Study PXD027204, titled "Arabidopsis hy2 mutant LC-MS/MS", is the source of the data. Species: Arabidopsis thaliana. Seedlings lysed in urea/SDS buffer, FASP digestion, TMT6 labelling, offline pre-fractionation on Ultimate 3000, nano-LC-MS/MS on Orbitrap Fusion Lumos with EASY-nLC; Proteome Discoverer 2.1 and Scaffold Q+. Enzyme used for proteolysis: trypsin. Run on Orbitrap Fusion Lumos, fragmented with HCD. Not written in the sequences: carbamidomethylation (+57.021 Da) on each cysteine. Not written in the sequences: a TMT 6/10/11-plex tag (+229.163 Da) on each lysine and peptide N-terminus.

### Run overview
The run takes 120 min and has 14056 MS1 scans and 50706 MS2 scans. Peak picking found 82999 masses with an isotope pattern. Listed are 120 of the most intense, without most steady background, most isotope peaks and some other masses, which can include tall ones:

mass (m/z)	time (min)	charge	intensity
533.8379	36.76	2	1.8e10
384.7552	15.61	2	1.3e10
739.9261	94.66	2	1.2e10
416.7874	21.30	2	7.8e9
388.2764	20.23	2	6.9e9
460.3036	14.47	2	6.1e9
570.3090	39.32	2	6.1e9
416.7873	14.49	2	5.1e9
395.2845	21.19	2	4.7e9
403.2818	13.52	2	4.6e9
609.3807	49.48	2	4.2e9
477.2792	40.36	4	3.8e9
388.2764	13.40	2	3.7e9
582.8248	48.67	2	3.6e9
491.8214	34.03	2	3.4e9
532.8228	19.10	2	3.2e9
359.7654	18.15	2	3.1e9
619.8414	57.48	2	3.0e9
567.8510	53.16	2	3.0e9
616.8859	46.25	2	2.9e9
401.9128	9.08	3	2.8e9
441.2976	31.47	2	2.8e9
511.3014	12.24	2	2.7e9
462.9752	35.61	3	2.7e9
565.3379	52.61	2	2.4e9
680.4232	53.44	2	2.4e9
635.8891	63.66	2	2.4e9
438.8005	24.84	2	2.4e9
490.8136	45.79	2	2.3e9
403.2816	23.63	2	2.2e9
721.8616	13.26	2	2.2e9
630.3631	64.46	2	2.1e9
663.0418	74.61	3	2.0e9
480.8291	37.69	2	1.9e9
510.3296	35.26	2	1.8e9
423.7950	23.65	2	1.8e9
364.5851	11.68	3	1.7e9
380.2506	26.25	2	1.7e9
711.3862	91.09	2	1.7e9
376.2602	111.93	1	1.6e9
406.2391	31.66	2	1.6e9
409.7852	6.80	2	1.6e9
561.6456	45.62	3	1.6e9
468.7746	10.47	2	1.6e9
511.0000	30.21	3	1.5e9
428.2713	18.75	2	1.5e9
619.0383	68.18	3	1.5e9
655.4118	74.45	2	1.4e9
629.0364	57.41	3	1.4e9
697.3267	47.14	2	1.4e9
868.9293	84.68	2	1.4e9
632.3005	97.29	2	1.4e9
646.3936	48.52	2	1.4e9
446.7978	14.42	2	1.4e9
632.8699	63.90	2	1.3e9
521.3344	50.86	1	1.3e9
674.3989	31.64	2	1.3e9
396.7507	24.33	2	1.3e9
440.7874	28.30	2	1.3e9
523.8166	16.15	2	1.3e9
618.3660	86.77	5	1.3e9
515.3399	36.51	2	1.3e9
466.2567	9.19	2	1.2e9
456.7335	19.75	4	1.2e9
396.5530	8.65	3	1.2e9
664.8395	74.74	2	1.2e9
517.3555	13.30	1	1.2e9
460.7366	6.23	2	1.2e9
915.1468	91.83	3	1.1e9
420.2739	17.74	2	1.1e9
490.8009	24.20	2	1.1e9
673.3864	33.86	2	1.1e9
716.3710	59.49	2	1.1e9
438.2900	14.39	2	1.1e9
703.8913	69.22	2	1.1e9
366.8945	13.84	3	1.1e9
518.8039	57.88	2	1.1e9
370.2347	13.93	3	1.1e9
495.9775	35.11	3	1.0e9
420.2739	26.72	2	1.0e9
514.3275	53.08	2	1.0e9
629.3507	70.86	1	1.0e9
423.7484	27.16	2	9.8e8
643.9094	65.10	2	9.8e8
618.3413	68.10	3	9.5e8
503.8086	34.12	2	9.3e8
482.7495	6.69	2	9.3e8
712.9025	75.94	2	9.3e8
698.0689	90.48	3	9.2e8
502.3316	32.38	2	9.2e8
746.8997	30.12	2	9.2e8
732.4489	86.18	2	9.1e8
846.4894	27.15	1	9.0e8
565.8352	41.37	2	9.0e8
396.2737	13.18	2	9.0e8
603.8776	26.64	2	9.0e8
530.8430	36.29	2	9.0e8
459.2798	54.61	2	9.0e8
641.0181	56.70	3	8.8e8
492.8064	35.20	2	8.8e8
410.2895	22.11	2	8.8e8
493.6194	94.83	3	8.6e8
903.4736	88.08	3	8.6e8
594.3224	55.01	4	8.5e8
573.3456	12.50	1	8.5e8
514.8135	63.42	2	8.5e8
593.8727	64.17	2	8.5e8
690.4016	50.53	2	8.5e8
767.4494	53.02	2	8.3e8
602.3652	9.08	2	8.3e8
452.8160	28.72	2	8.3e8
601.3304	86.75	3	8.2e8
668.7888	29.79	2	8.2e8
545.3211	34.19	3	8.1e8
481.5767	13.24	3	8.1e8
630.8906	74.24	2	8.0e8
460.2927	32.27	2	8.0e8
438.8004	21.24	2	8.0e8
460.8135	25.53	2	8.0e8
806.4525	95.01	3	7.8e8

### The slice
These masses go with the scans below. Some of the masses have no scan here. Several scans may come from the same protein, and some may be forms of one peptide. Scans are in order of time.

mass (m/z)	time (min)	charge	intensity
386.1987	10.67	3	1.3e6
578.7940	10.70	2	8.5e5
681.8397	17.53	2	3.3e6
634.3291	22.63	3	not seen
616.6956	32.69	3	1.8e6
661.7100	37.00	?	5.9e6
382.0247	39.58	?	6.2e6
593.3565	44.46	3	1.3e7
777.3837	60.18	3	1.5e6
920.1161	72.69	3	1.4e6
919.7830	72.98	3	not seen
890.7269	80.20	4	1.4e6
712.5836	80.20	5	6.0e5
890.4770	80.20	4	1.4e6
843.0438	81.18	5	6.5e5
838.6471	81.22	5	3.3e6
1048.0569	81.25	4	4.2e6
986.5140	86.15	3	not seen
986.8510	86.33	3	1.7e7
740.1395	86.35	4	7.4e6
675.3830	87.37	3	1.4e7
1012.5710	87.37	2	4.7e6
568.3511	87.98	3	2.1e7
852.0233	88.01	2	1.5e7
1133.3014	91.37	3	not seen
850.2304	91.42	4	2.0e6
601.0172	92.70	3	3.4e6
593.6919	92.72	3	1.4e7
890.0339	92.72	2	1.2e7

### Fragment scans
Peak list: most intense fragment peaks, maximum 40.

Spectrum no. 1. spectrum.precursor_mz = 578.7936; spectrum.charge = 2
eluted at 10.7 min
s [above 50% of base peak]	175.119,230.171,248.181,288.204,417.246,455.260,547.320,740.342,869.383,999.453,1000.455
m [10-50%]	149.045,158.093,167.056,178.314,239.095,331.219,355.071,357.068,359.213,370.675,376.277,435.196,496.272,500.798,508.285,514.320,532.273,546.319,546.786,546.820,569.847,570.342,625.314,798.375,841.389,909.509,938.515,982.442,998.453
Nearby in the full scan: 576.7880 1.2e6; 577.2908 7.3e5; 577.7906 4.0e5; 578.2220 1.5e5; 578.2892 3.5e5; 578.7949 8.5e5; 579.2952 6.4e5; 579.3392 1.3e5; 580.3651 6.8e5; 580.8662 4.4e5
Fragment assignments: y1 at 175.119, y2 at 288.204, y3 at 417.246, y4 at 532.273, y6 at 798.375, b1 at 359.213, b2 at 496.272, b3 at 625.314, b4 at 740.342, b4 2+ at 370.675, b5 at 869.383, b5 2+ at 435.196, y1-NH3 at 158.093, a1 at 331.219, a5 at 841.389, cleaved tag at 230.171
Candidate: EHEDEIR [0.99]

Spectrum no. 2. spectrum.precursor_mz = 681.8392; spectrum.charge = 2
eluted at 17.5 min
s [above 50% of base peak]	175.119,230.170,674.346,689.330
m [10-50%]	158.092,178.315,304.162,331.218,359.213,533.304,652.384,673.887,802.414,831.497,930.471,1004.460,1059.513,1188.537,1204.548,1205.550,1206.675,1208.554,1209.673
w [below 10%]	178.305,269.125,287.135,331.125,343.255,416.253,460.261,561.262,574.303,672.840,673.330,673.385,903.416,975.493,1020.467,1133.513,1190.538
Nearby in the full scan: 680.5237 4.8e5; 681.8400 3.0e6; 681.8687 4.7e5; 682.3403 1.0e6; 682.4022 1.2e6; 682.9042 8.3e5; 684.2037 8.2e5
Fragment assignments: y1 at 175.119, y2 at 304.162, y4 at 561.262, y5 at 674.346, y7 at 903.416, y8 at 1004.460, b1 at 359.213, b2 at 460.261, b3 at 574.303, b4 at 689.330, b5 at 802.414, b6 at 930.471, b7 at 1059.513, y1-NH3 at 158.092, y2-NH3 at 287.135, a1 at 331.218, precursor-H2O 2+ at 672.840, precursor-NH3 2+ at 673.330, int(TND) at 331.125, cleaved tag at 230.170
Candidate: ETNDIQEER [0.99]

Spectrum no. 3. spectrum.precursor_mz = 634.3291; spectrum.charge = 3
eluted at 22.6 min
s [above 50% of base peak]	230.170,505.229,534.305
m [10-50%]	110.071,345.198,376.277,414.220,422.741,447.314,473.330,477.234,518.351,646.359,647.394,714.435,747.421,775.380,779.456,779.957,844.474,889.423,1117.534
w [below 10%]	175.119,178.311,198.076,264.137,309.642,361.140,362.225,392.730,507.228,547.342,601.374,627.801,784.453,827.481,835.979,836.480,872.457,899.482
Fragment assignments: y1 at 376.277, y2 at 447.314, y3 at 518.351, y4 at 647.394, y5 at 784.453, y5 2+ at 392.730, y6 at 899.482, b5 at 775.380, b6 at 889.423, b8 at 1117.534, b9 2+ at 627.801, imm H at 110.071, cleaved tag at 230.170
Candidate: NNTSENIDHEAAK [0.99]

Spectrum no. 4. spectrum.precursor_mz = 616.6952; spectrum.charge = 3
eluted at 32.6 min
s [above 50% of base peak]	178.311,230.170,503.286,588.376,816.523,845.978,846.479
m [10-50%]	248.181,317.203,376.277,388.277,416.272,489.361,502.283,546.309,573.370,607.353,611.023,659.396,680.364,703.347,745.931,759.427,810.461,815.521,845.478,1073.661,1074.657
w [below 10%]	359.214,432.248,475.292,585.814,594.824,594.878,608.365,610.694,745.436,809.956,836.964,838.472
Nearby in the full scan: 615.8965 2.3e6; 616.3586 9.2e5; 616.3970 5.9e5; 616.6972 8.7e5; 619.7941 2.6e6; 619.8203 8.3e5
Fragment assignments: y1 at 376.277, y2 at 489.361, y6 2+ at 573.370, y9 2+ at 745.436, b1 at 359.214, b4 at 703.347, b8 2+ at 680.364, a3 at 546.309, precursor-H2O 3+ at 610.694, precursor-NH3 3+ at 611.023, cleaved tag at 230.170
Candidate: ENTEPSKDLK [0.90]

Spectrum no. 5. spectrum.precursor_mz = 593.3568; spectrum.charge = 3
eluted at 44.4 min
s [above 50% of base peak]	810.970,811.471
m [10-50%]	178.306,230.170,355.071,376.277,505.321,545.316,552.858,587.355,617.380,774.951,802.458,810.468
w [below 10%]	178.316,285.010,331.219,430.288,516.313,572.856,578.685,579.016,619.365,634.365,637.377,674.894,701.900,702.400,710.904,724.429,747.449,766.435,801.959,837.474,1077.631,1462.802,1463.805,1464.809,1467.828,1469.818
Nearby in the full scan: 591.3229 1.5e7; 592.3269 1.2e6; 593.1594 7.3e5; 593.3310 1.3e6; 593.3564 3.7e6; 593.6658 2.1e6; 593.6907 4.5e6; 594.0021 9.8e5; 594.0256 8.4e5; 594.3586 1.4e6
Fragment assignments: y1 at 376.277, y2 at 505.321, y3 at 634.365, y4 at 747.449, y5 2+ at 552.858, y6 2+ at 617.380, y7 2+ at 674.894, y8 2+ at 724.429, b1 at 331.219, b2 at 430.288, b3 at 545.316, b5 2+ at 516.313, b6 2+ at 572.856, b7 2+ at 637.377, b8 2+ at 701.900, precursor-H2O 3+ at 587.355, cleaved tag at 230.170, b8 2+ M+1 at 702.400
Candidate: TVDEKIEEK [0.99]

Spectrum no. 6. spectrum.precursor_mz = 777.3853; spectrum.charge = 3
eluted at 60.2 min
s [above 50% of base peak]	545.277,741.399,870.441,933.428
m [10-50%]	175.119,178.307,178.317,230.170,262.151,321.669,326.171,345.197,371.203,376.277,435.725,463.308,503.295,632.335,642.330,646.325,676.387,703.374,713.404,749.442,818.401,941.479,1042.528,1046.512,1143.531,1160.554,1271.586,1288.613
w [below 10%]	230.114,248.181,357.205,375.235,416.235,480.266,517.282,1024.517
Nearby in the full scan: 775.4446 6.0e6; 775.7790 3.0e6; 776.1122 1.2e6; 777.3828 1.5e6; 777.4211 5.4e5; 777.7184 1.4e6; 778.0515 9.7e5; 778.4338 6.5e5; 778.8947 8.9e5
Fragment assignments: y1 at 175.119, y2 at 262.151, y3 at 375.235, y4 at 503.295, y5 at 632.335, y6 at 703.374, y7 at 818.401, y8 at 933.428, y9 at 1046.512, y10 at 1160.554, y11 at 1288.613, b1 at 345.197, b2 at 416.235, b3 at 545.277, b4 at 642.330, b5 at 741.399, b6 at 870.441, b7 at 941.479, b8 at 1042.528, y10-NH3 at 1143.531, y11-NH3 at 1271.586, b8-H2O at 1024.517, a3 at 517.282, a5 at 713.404, int(TQ) at 230.114, int(EPV) at 326.171, cleaved tag at 230.170
Candidate: N(deam)AEPVEATQNLDDAEQISR [0.99]

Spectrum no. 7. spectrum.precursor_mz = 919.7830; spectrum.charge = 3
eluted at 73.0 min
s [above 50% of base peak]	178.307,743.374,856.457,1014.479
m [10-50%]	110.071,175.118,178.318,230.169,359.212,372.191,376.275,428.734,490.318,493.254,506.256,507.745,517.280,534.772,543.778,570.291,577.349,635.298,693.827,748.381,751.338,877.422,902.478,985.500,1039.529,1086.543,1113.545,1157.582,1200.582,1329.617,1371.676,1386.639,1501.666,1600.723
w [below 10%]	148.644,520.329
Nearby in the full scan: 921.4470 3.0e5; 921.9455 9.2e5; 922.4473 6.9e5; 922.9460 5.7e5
Fragment assignments: y1 at 175.118, y4 at 506.256, y5 at 635.298, y6 at 748.381, y7 at 877.422, y8 at 1014.479, y8 2+ at 507.745, y9 at 1113.545, y10 at 1200.582, y11 at 1329.617, y12 at 1386.639, y12 2+ at 693.827, y13 at 1501.666, y13 2+ at 751.338, y14 at 1600.723, b1 at 359.212, b3 at 517.280, b5 at 743.374, b6 at 856.457, b7 at 985.500, b8 at 1086.543, b9 at 1157.582, b11 at 1371.676, imm H at 110.071, cleaved tag at 230.169
Candidate: ETGPEIETAVDGESVHEIETTER [0.99]

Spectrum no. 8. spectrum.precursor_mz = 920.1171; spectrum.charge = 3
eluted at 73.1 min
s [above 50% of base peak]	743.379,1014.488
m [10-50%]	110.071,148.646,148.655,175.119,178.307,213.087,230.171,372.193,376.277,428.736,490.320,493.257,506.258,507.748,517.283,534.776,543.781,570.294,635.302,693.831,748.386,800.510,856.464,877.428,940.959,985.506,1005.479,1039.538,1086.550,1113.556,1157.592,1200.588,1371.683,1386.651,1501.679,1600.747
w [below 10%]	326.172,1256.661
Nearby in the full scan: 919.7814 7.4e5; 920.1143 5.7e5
Fragment assignments: y1 at 175.119, y4 at 506.258, y5 at 635.302, y6 at 748.386, y7 at 877.428, y8 at 1014.488, y8 2+ at 507.748, y9 at 1113.556, y10 at 1200.588, y12 at 1386.651, y12 2+ at 693.831, y13 at 1501.679, y14 at 1600.747, b3 at 517.283, b5 at 743.379, b6 at 856.464, b7 at 985.506, b8 at 1086.550, b9 at 1157.592, b10 at 1256.661, b11 at 1371.683, b16 2+ at 940.959, b17 2+ at 1005.479, imm H at 110.071, cleaved tag at 230.171
Candidate: ETGPEIETAVDGESVHEIETTER selected as M+1 [0.99]

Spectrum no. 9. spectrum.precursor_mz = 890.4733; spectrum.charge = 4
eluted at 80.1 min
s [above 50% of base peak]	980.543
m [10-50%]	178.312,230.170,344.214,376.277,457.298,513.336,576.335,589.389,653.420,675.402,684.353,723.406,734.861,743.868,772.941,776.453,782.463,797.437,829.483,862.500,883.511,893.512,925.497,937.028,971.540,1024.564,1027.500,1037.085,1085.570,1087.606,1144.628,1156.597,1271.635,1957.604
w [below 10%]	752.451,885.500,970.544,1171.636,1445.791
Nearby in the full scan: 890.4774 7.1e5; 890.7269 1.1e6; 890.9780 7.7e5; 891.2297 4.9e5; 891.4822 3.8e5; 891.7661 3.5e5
Fragment assignments: y1 at 376.277, y2 at 513.336, y8 at 1445.791, y8 2+ at 723.406, y9 2+ at 772.941, y10 2+ at 829.483, y11 2+ at 893.512, y12 2+ at 937.028, y13 2+ at 980.543, y14 2+ at 1037.085, y15 2+ at 1087.606, y16 2+ at 1144.628, b1 at 344.214, b2 at 457.298, b4 at 653.420, b5 at 782.463, b6 at 883.511, b7 at 970.544, b8 at 1085.570, b10 at 1271.635, y13-H2O 2+ at 971.540, cleaved tag at 230.170
Candidate: NLPVETSDADNTLSSQLVSETKEEHK [0.99]

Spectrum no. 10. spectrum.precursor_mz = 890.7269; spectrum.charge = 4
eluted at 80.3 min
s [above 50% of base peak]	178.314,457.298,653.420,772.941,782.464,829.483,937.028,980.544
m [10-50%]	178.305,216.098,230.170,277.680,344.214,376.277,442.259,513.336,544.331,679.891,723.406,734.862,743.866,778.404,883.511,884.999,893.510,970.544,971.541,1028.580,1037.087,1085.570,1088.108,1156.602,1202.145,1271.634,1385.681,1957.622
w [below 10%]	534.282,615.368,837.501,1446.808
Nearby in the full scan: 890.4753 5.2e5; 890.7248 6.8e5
Fragment assignments: y1 at 376.277, y2 at 513.336, y6 2+ at 615.368, y7 2+ at 679.891, y8 2+ at 723.406, y9 2+ at 772.941, y10 2+ at 829.483, y11 2+ at 893.510, y12 2+ at 937.028, y13 2+ at 980.544, y14 2+ at 1037.087, y17 2+ at 1202.145, b1 at 344.214, b2 at 457.298, b4 at 653.420, b5 at 782.464, b6 at 883.511, b7 at 970.544, b8 at 1085.570, b9 at 1156.602, b10 at 1271.634, b11 at 1385.681, y11-NH3 2+ at 884.999, y13-H2O 2+ at 971.541, y14-NH3 2+ at 1028.580, int(NT) at 216.098, cleaved tag at 230.170
Candidate: NLPVETSDADNTLSSQLVSETKEEHK selected as M+1 [0.99]

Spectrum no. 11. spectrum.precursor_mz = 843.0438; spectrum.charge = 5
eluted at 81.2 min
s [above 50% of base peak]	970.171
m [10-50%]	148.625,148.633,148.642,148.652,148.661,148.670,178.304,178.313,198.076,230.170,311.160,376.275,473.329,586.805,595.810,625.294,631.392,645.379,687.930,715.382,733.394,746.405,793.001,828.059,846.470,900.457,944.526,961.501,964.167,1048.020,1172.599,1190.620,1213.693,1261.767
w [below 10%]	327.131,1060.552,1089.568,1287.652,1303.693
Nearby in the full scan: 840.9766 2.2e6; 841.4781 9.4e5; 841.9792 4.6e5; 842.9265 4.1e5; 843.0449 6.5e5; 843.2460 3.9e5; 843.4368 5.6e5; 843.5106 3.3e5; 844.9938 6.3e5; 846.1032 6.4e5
Fragment assignments: y1 at 376.275, y2 at 473.329, y7 2+ at 645.379, y9 2+ at 746.405, y13 2+ at 944.526, y23 3+ at 970.171, b5 at 733.394, b6 at 846.470, b7 at 961.501, b8 at 1089.568, b9 at 1190.620, b10 at 1303.693, b5-H2O at 715.382, b9-H2O at 1172.599, cleaved tag at 230.170
Candidate: ATETTIDQTLPIGTSQADQTPSLVSDKDDQTPK, carrying a sodium ion in place of a proton (+21.982 Da) at an undetermined site [0.40]; or something unlisted [0.60]

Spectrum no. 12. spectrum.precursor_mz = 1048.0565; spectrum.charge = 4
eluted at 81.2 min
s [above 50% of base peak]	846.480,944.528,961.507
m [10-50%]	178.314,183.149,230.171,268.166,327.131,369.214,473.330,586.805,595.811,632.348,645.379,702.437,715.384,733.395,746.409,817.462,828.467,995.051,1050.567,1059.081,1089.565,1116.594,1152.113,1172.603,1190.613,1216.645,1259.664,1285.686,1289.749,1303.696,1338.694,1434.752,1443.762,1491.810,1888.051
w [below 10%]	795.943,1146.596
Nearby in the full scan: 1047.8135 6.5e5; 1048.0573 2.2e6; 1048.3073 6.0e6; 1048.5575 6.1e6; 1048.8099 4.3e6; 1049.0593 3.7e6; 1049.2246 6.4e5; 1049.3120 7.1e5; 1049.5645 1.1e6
Fragment assignments: y2 at 473.330, y4 at 702.437, y5 at 817.462, y7 at 1289.749, y7 2+ at 645.379, y9 at 1491.810, y9 2+ at 746.409, y10 2+ at 795.943, y13 at 1888.051, y13 2+ at 944.528, y14 2+ at 995.051, y15 2+ at 1059.081, y16 2+ at 1116.594, y17 2+ at 1152.113, y19 2+ at 1259.664, y21 2+ at 1338.694, y23 2+ at 1443.762, b4 at 632.348, b5 at 733.395, b6 at 846.480, b7 at 961.507, b8 at 1089.565, b9 at 1190.613, b10 at 1303.696, y15-NH3 2+ at 1050.567, y23-H2O 2+ at 1434.752, b5-H2O at 715.384, b6-H2O at 828.467, b9-H2O at 1172.603, b10-H2O at 1285.686, int(PIG) at 268.166, int(PIGT) at 369.214, cleaved tag at 230.171
Candidate: ATETTIDQTLPIGTSQADQTPSLVSDKDDQTPK [0.99]

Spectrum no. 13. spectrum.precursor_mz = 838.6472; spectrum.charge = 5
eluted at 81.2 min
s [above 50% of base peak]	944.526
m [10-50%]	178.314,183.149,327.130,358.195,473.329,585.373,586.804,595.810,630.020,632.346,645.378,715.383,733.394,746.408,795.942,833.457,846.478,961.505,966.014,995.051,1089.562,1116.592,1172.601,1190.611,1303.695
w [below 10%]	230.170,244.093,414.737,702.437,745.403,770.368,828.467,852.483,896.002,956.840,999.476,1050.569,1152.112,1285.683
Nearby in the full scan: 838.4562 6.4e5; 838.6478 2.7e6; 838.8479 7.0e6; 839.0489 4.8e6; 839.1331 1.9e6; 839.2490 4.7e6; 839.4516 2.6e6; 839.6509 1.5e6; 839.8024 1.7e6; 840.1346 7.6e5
The same neutral mass as scan 12, in a different charge state and at about the same time. Shared peaks include that scan's y4, y7 2+, y9 2+, y10 2+, y13 2+, y14 2+, y16 2+ and y17 2+.
Fragment assignments: y2 at 473.329, y4 at 702.437, y7 2+ at 645.378, y9 2+ at 746.408, y10 2+ at 795.942, y11 2+ at 852.483, y12 2+ at 896.002, y13 2+ at 944.526, y13 3+ at 630.020, y14 2+ at 995.051, y16 2+ at 1116.592, y17 2+ at 1152.112, b4 at 632.346, b5 at 733.394, b6 at 846.478, b7 at 961.505, b8 at 1089.562, b9 at 1190.611, b10 at 1303.695, y15-NH3 2+ at 1050.569, b5-H2O at 715.383, b6-H2O at 828.467, b9-H2O at 1172.601, b10-H2O at 1285.683, int(DQ) at 244.093, cleaved tag at 230.170
Candidate: ATETTIDQTLPIGTSQADQTPSLVSDKDDQTPK [0.99]

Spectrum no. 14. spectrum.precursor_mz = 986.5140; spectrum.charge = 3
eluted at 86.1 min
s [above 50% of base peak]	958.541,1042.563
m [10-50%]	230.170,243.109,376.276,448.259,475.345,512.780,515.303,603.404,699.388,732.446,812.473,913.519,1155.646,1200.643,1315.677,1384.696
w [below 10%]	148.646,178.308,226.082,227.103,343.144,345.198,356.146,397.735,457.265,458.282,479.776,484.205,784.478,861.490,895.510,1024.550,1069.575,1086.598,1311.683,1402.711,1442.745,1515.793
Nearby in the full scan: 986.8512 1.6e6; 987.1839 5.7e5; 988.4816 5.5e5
Fragment assignments: y1 at 376.276, y2 at 475.345, y3 at 603.404, y4 at 732.446, y5 at 861.490, y6 at 958.541, y6 2+ at 479.776, y7 at 1086.598, y8 at 1200.643, y10 at 1442.745, b1 at 345.198, b2 at 458.282, b3 at 515.303, b5 at 699.388, b6 at 812.473, b7 at 913.519, b8 at 1042.563, b9 at 1155.646, b10 at 1315.677, b11 at 1402.711, b12 at 1515.793, y7-NH3 at 1069.575, y9-NH3 at 1311.683, b7-H2O at 895.510, b8-H2O at 1024.550, b11-H2O at 1384.696, a6 at 784.478, int(PE) at 227.103, int(NQ) at 243.109, int(PEE) at 356.146, int(LTEI) at 457.265, int(QPEE) at 484.205, cleaved tag at 230.170
Candidate: DIGPSLTEICSINQNQPEEQVK [0.99]

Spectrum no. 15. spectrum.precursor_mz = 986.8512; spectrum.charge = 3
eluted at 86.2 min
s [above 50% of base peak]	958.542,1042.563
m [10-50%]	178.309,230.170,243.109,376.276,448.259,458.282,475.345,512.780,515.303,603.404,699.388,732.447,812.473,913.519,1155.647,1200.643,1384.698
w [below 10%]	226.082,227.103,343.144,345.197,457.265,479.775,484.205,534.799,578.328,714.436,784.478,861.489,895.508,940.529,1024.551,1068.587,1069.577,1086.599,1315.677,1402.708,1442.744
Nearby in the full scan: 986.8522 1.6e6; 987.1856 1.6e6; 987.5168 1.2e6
Fragment assignments: y1 at 376.276, y2 at 475.345, y3 at 603.404, y4 at 732.447, y5 at 861.489, y6 at 958.542, y6 2+ at 479.775, y7 at 1086.599, y8 at 1200.643, y10 at 1442.744, b1 at 345.197, b2 at 458.282, b3 at 515.303, b5 at 699.388, b6 at 812.473, b7 at 913.519, b8 at 1042.563, b9 at 1155.647, b10 at 1315.677, b11 at 1402.708, y4-H2O at 714.436, y6-H2O at 940.529, y7-H2O at 1068.587, y7-NH3 at 1069.577, y7-H2O 2+ at 534.799, b7-H2O at 895.508, b8-H2O at 1024.551, b11-H2O at 1384.698, a6 at 784.478, int(PE) at 227.103, int(NQ) at 243.109, int(LTEI) at 457.265, int(QPEE) at 484.205, cleaved tag at 230.170
Candidate: DIGPSLTEICSINQNQPEEQVK selected as M+1 [0.99]

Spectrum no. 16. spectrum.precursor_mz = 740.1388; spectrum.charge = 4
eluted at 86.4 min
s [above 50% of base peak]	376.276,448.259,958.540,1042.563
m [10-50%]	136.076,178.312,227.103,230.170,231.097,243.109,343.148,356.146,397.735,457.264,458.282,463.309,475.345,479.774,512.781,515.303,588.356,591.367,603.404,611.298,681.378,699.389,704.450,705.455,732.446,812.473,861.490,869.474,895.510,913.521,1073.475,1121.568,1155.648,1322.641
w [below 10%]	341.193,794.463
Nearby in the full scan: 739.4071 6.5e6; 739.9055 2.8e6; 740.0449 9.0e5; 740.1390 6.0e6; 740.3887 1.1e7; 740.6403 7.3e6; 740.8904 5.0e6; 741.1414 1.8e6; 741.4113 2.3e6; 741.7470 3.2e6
Same neutral mass as scan 14, at another charge and at about the same time. The peaks in common include scan 14's b9, y1, y2, y3, y4, y5, y6 and y6 2+.
Fragment assignments: y1 at 376.276, y2 at 475.345, y3 at 603.404, y4 at 732.446, y5 at 861.490, y6 at 958.540, y6 2+ at 479.774, b2 at 458.282, b3 at 515.303, b5 at 699.389, b6 at 812.473, b7 at 913.521, b8 at 1042.563, b9 at 1155.648, y17-NH3 2+ at 1121.568, b5-H2O at 681.378, b6-H2O at 794.463, b7-H2O at 895.510, int(PE) at 227.103, int(TE) at 231.097, int(NQ) at 243.109, int(PEE) at 356.146, int(LTEI) at 457.264, cleaved tag at 230.170
Candidate: DIGPSLTEICSINQNQPEEQVK [0.99]

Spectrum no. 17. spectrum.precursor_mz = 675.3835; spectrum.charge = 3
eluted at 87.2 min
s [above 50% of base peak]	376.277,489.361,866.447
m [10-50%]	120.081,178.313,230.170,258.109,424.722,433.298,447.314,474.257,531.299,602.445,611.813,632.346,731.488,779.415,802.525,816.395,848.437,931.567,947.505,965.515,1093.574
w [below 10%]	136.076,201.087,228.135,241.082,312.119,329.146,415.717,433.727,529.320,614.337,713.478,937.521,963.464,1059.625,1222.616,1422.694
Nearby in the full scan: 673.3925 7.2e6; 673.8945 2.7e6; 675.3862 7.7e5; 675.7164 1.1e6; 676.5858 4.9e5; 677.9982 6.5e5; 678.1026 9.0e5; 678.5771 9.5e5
Fragment assignments: y1 at 376.277, y2 at 489.361, y3 at 602.445, y4 at 731.488, y5 at 802.525, y6 at 931.567, y7 at 1059.625, b3 at 531.299, b4 at 632.346, b5 at 779.415, b6 at 866.447, b7 at 965.515, b8 at 1093.574, b9 at 1222.616, b11 at 1422.694, y4-H2O at 713.478, b4-H2O at 614.337, b6-H2O at 848.437, b7-H2O at 947.505, a7 at 937.521, int(AE) at 201.087, int(VQ) at 228.135, int(QE) at 258.109, int(QEA) at 329.146, imm F at 120.081, cleaved tag at 230.170
Candidate: TAETFSVQEAEILK [0.99]

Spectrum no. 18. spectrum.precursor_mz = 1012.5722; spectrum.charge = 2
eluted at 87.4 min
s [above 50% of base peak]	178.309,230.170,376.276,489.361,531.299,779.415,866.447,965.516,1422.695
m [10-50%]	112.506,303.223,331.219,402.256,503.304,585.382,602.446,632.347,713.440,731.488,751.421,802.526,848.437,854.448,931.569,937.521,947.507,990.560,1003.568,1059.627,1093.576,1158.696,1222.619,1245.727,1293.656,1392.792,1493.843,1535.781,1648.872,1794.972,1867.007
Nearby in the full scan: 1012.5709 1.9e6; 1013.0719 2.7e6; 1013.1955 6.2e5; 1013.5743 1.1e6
Same neutral mass as scan 17, in a different charge state and at about the same time. Shared peaks include scan 17's b11, y1, y2, y3, y4, y5, y6 and y7.
Fragment assignments: y1 at 376.276, y2 at 489.361, y3 at 602.446, y4 at 731.488, y5 at 802.526, y6 at 931.569, y7 at 1059.627, y8 at 1158.696, y9 at 1245.727, y10 at 1392.792, y11 at 1493.843, b1 at 331.219, b2 at 402.256, b3 at 531.299, b4 at 632.347, b5 at 779.415, b6 at 866.447, b7 at 965.516, b8 at 1093.576, b9 at 1222.619, b10 at 1293.656, b11 at 1422.695, b12 at 1535.781, b13 at 1648.872, b6-H2O at 848.437, b7-H2O at 947.507, a1 at 303.223, a3 at 503.304, a5 at 751.421, a7 at 937.521, precursor-H2O 2+ at 1003.568, cleaved tag at 230.170
Candidate: TAETFSVQEAEILK [0.99]

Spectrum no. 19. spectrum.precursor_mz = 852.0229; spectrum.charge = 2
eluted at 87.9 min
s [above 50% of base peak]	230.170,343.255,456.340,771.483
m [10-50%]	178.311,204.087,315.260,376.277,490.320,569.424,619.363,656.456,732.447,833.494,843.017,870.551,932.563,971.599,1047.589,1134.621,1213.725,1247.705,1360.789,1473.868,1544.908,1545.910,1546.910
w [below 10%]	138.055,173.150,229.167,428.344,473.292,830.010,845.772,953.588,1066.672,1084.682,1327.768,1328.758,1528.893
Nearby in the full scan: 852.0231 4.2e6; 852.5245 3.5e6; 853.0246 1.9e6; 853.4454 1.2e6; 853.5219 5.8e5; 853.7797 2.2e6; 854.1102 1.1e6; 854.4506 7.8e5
Fragment assignments: y1 at 376.277, y2 at 490.320, y3 at 619.363, y4 at 732.447, y5 at 833.494, y6 at 932.563, y7 at 1047.589, y8 at 1134.621, y9 at 1247.705, y10 at 1360.789, b1 at 343.255, b2 at 456.340, b3 at 569.424, b4 at 656.456, b5 at 771.483, b6 at 870.551, b7 at 971.599, b8 at 1084.682, b9 at 1213.725, b10 at 1327.768, y2-NH3 at 473.292, b7-H2O at 953.588, b8-H2O at 1066.672, a1 at 315.260, a2 at 428.344, precursor-H2O 2+ at 843.017, cleaved tag at 230.170
Candidate: IILSDVTLENK [0.99]

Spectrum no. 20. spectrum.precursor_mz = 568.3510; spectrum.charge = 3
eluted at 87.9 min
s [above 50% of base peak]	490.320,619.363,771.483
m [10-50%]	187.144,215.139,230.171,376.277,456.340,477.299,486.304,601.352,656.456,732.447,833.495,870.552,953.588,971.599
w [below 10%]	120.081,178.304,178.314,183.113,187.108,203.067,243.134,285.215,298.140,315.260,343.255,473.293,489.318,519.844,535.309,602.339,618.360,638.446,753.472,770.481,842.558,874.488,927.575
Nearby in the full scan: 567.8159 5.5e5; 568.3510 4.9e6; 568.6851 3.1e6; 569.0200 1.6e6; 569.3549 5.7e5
The same neutral mass as scan 19, in a different charge state and at about the same time. The peaks in common include scan 19's b5, b6, b7, y1, y2, y3, y4 and y5.
Fragment assignments: y1 at 376.277, y2 at 490.320, y3 at 619.363, y4 at 732.447, y5 at 833.495, b1 at 343.255, b2 at 456.340, b4 at 656.456, b5 at 771.483, b6 at 870.552, b7 at 971.599, y2-NH3 at 473.293, y3-H2O at 601.352, y3-NH3 at 602.339, b4-H2O at 638.446, b5-H2O at 753.472, b7-H2O at 953.588, a1 at 315.260, a6 at 842.558, int(TL-CO) at 187.144, int(SD) at 203.067, int(TL) at 215.139, int(LE) at 243.134, cleaved tag at 230.171
Candidate: IILSDVTLENK [0.99]

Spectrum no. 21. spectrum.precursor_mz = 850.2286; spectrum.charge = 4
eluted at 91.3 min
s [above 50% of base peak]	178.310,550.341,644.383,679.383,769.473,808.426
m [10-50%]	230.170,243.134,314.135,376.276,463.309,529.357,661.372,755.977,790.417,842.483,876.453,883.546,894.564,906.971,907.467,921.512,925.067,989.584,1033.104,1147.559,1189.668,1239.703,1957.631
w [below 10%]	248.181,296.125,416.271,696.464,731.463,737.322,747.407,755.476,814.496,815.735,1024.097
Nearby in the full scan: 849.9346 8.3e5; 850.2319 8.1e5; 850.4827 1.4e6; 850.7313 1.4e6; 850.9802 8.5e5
Fragment assignments: y1 at 376.276, y2 at 463.309, y3 at 550.341, y4 at 679.383, y5 at 808.426, y6 at 921.512, b2 at 416.271, b3 at 529.357, b4 at 644.383, b6 at 842.483, b10 2+ at 769.473, b13 2+ at 925.067, b14 2+ at 989.584, b15 2+ at 1033.104, b18 2+ at 1189.668, y4-H2O at 661.372, y5-H2O at 790.417, b15-H2O 2+ at 1024.097, int(LE) at 243.134, int(DPT-H2O) at 296.125, int(DPT) at 314.135, int(PLQK) at 696.464, int(PTPLQK) at 894.564, cleaved tag at 230.170
Candidate: SVIDPTPLQKPTLESPSEVLEESSK [0.99]

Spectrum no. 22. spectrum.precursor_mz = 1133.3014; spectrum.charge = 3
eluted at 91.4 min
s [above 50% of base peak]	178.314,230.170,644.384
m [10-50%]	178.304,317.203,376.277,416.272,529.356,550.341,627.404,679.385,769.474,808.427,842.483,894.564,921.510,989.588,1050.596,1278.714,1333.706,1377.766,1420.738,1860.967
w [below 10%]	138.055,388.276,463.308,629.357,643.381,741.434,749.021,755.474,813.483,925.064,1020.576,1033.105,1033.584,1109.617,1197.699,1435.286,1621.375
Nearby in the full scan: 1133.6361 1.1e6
The same neutral mass as scan 21, in a different charge state and at about the same time. Shared peaks include that scan's b14 2+, b15 2+, y1, y2, y3, y4, y5 and y6.
Fragment assignments: y1 at 376.277, y2 at 463.308, y3 at 550.341, y4 at 679.385, y5 at 808.427, y6 at 921.510, y7 at 1020.576, y10 at 1333.706, y11 at 1420.738, y15 at 1860.967, y16 2+ at 1109.617, y19 2+ at 1278.714, y21 2+ at 1377.766, y22 2+ at 1435.286, b1 at 317.203, b2 at 416.272, b3 at 529.356, b4 at 644.384, b5 at 741.434, b6 at 842.483, b10 2+ at 769.474, b13 2+ at 925.064, b14 2+ at 989.588, b15 2+ at 1033.105, a2 at 388.276, int(PTPLQK) at 894.564, cleaved tag at 230.170
Candidate: SVIDPTPLQKPTLESPSEVLEESSK [0.99]

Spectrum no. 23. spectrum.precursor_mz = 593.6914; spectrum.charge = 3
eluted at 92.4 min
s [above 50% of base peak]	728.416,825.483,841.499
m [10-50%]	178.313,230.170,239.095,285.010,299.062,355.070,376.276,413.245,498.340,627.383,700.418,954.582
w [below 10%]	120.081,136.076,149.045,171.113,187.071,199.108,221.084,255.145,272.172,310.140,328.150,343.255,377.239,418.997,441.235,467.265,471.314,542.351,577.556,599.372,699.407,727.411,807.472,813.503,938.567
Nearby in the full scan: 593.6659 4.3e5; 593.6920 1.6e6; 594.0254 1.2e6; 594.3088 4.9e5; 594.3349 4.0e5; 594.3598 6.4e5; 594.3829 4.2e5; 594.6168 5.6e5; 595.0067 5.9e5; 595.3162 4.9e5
Fragment assignments: y2 at 272.172, y4 at 498.340, y5 at 627.383, y7 at 825.483, y7 2+ at 413.245, y8 at 938.567, b1 at 343.255, b2 at 471.314, b3 at 542.351, b4 at 599.372, b5 at 728.416, b6 at 841.499, b7 at 954.582, y2-NH3 at 255.145, y7-H2O at 807.472, a5 at 700.418, a6 at 813.503, int(PT-CO) at 171.113, int(GE) at 187.071, int(PT) at 199.108, int(PTE-H2O) at 310.140, int(PTE) at 328.150, int(LPTE) at 441.235, cleaved tag at 230.170
Candidate: LQAGEILPTEIIPR [0.99]

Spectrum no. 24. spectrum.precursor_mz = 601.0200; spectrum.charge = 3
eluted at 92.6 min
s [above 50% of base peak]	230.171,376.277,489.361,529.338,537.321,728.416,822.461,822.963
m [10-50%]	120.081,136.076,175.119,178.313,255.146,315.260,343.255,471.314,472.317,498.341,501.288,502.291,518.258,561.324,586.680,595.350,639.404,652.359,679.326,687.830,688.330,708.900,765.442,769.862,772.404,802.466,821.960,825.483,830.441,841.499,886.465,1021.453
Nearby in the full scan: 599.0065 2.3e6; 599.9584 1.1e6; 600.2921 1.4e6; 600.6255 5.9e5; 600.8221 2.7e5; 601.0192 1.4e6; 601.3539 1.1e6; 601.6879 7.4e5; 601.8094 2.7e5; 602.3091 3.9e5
Fragment assignments: no ion series assigned
Candidate: none found

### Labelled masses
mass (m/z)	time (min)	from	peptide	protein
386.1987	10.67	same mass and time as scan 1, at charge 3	EHEDEIR	Similarity to heat shock protein (Q9FND5)
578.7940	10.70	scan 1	EHEDEIR	Similarity to heat shock protein (Q9FND5)
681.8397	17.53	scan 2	ETNDIQEER	Similarity to heat shock protein (Q9FND5)
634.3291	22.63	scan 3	NNTSENIDHEAAK	Similarity to heat shock protein (Q9FND5)
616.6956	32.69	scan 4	ENTEPSKDLK	Similarity to heat shock protein (Q9FND5)
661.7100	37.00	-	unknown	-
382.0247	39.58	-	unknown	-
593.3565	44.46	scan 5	TVDEKIEEK	Similarity to heat shock protein (Q9FND5)
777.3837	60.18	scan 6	N(deam)AEPVEATQNLDDAEQISR	Similarity to heat shock protein (Q9FND5)
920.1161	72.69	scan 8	ETGPEIETAVDGESVHEIETTER selected as M+1	Similarity to heat shock protein (Q9FND5)
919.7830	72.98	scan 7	ETGPEIETAVDGESVHEIETTER	Similarity to heat shock protein (Q9FND5)
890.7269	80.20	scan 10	NLPVETSDADNTLSSQLVSETKEEHK selected as M+1	Similarity to heat shock protein (Q9FND5)
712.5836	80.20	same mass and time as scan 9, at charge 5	NLPVETSDADNTLSSQLVSETKEEHK	Similarity to heat shock protein (Q9FND5)
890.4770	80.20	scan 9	NLPVETSDADNTLSSQLVSETKEEHK	Similarity to heat shock protein (Q9FND5)
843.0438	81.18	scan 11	ATETTIDQTLPIGTSQADQTPSLVSDKDDQTPK + a sodium ion in place of a proton (+21.982 Da) (site open) (only a guess)	Similarity to heat shock protein (Q9FND5), if the peptide is right
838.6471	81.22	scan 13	ATETTIDQTLPIGTSQADQTPSLVSDKDDQTPK	Similarity to heat shock protein (Q9FND5)
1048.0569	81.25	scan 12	ATETTIDQTLPIGTSQADQTPSLVSDKDDQTPK	Similarity to heat shock protein (Q9FND5)
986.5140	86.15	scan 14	DIGPSLTEICSINQNQPEEQVK	Similarity to heat shock protein (Q9FND5)
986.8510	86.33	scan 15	DIGPSLTEICSINQNQPEEQVK selected as M+1	Similarity to heat shock protein (Q9FND5)
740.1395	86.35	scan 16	DIGPSLTEICSINQNQPEEQVK	Similarity to heat shock protein (Q9FND5)
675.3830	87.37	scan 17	TAETFSVQEAEILK	Similarity to heat shock protein (Q9FND5)
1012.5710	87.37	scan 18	TAETFSVQEAEILK	Similarity to heat shock protein (Q9FND5)
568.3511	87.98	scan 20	IILSDVTLENK	Similarity to heat shock protein (Q9FND5)
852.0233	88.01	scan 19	IILSDVTLENK	Similarity to heat shock protein (Q9FND5)
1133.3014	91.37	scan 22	SVIDPTPLQKPTLESPSEVLEESSK	Similarity to heat shock protein (Q9FND5)
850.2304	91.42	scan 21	SVIDPTPLQKPTLESPSEVLEESSK	Similarity to heat shock protein (Q9FND5)
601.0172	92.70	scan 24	unknown	-
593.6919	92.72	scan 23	LQAGEILPTEIIPR	Similarity to heat shock protein (Q9FND5)
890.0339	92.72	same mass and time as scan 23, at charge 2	LQAGEILPTEIIPR	Similarity to heat shock protein (Q9FND5)

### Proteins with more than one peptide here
- Scans 1, 2, 3, 4, 5, 6, 7, 8, 9, 10, 12, 13, 14, 15, 16, 17, 18, 19, 20, 21, 22 and 23: 14 peptides of Similarity to heat shock protein (Q9FND5). These scans cover residues 123-133, 404-417, 440-449, 507-529, 879-887, 930-954, 1119-1140, 1256-1274, 1878-1917, 1949-1957, 1974-1980, 2052-2084 and 2688-2700 of its 2910 residues. Scan 11 may belong here too.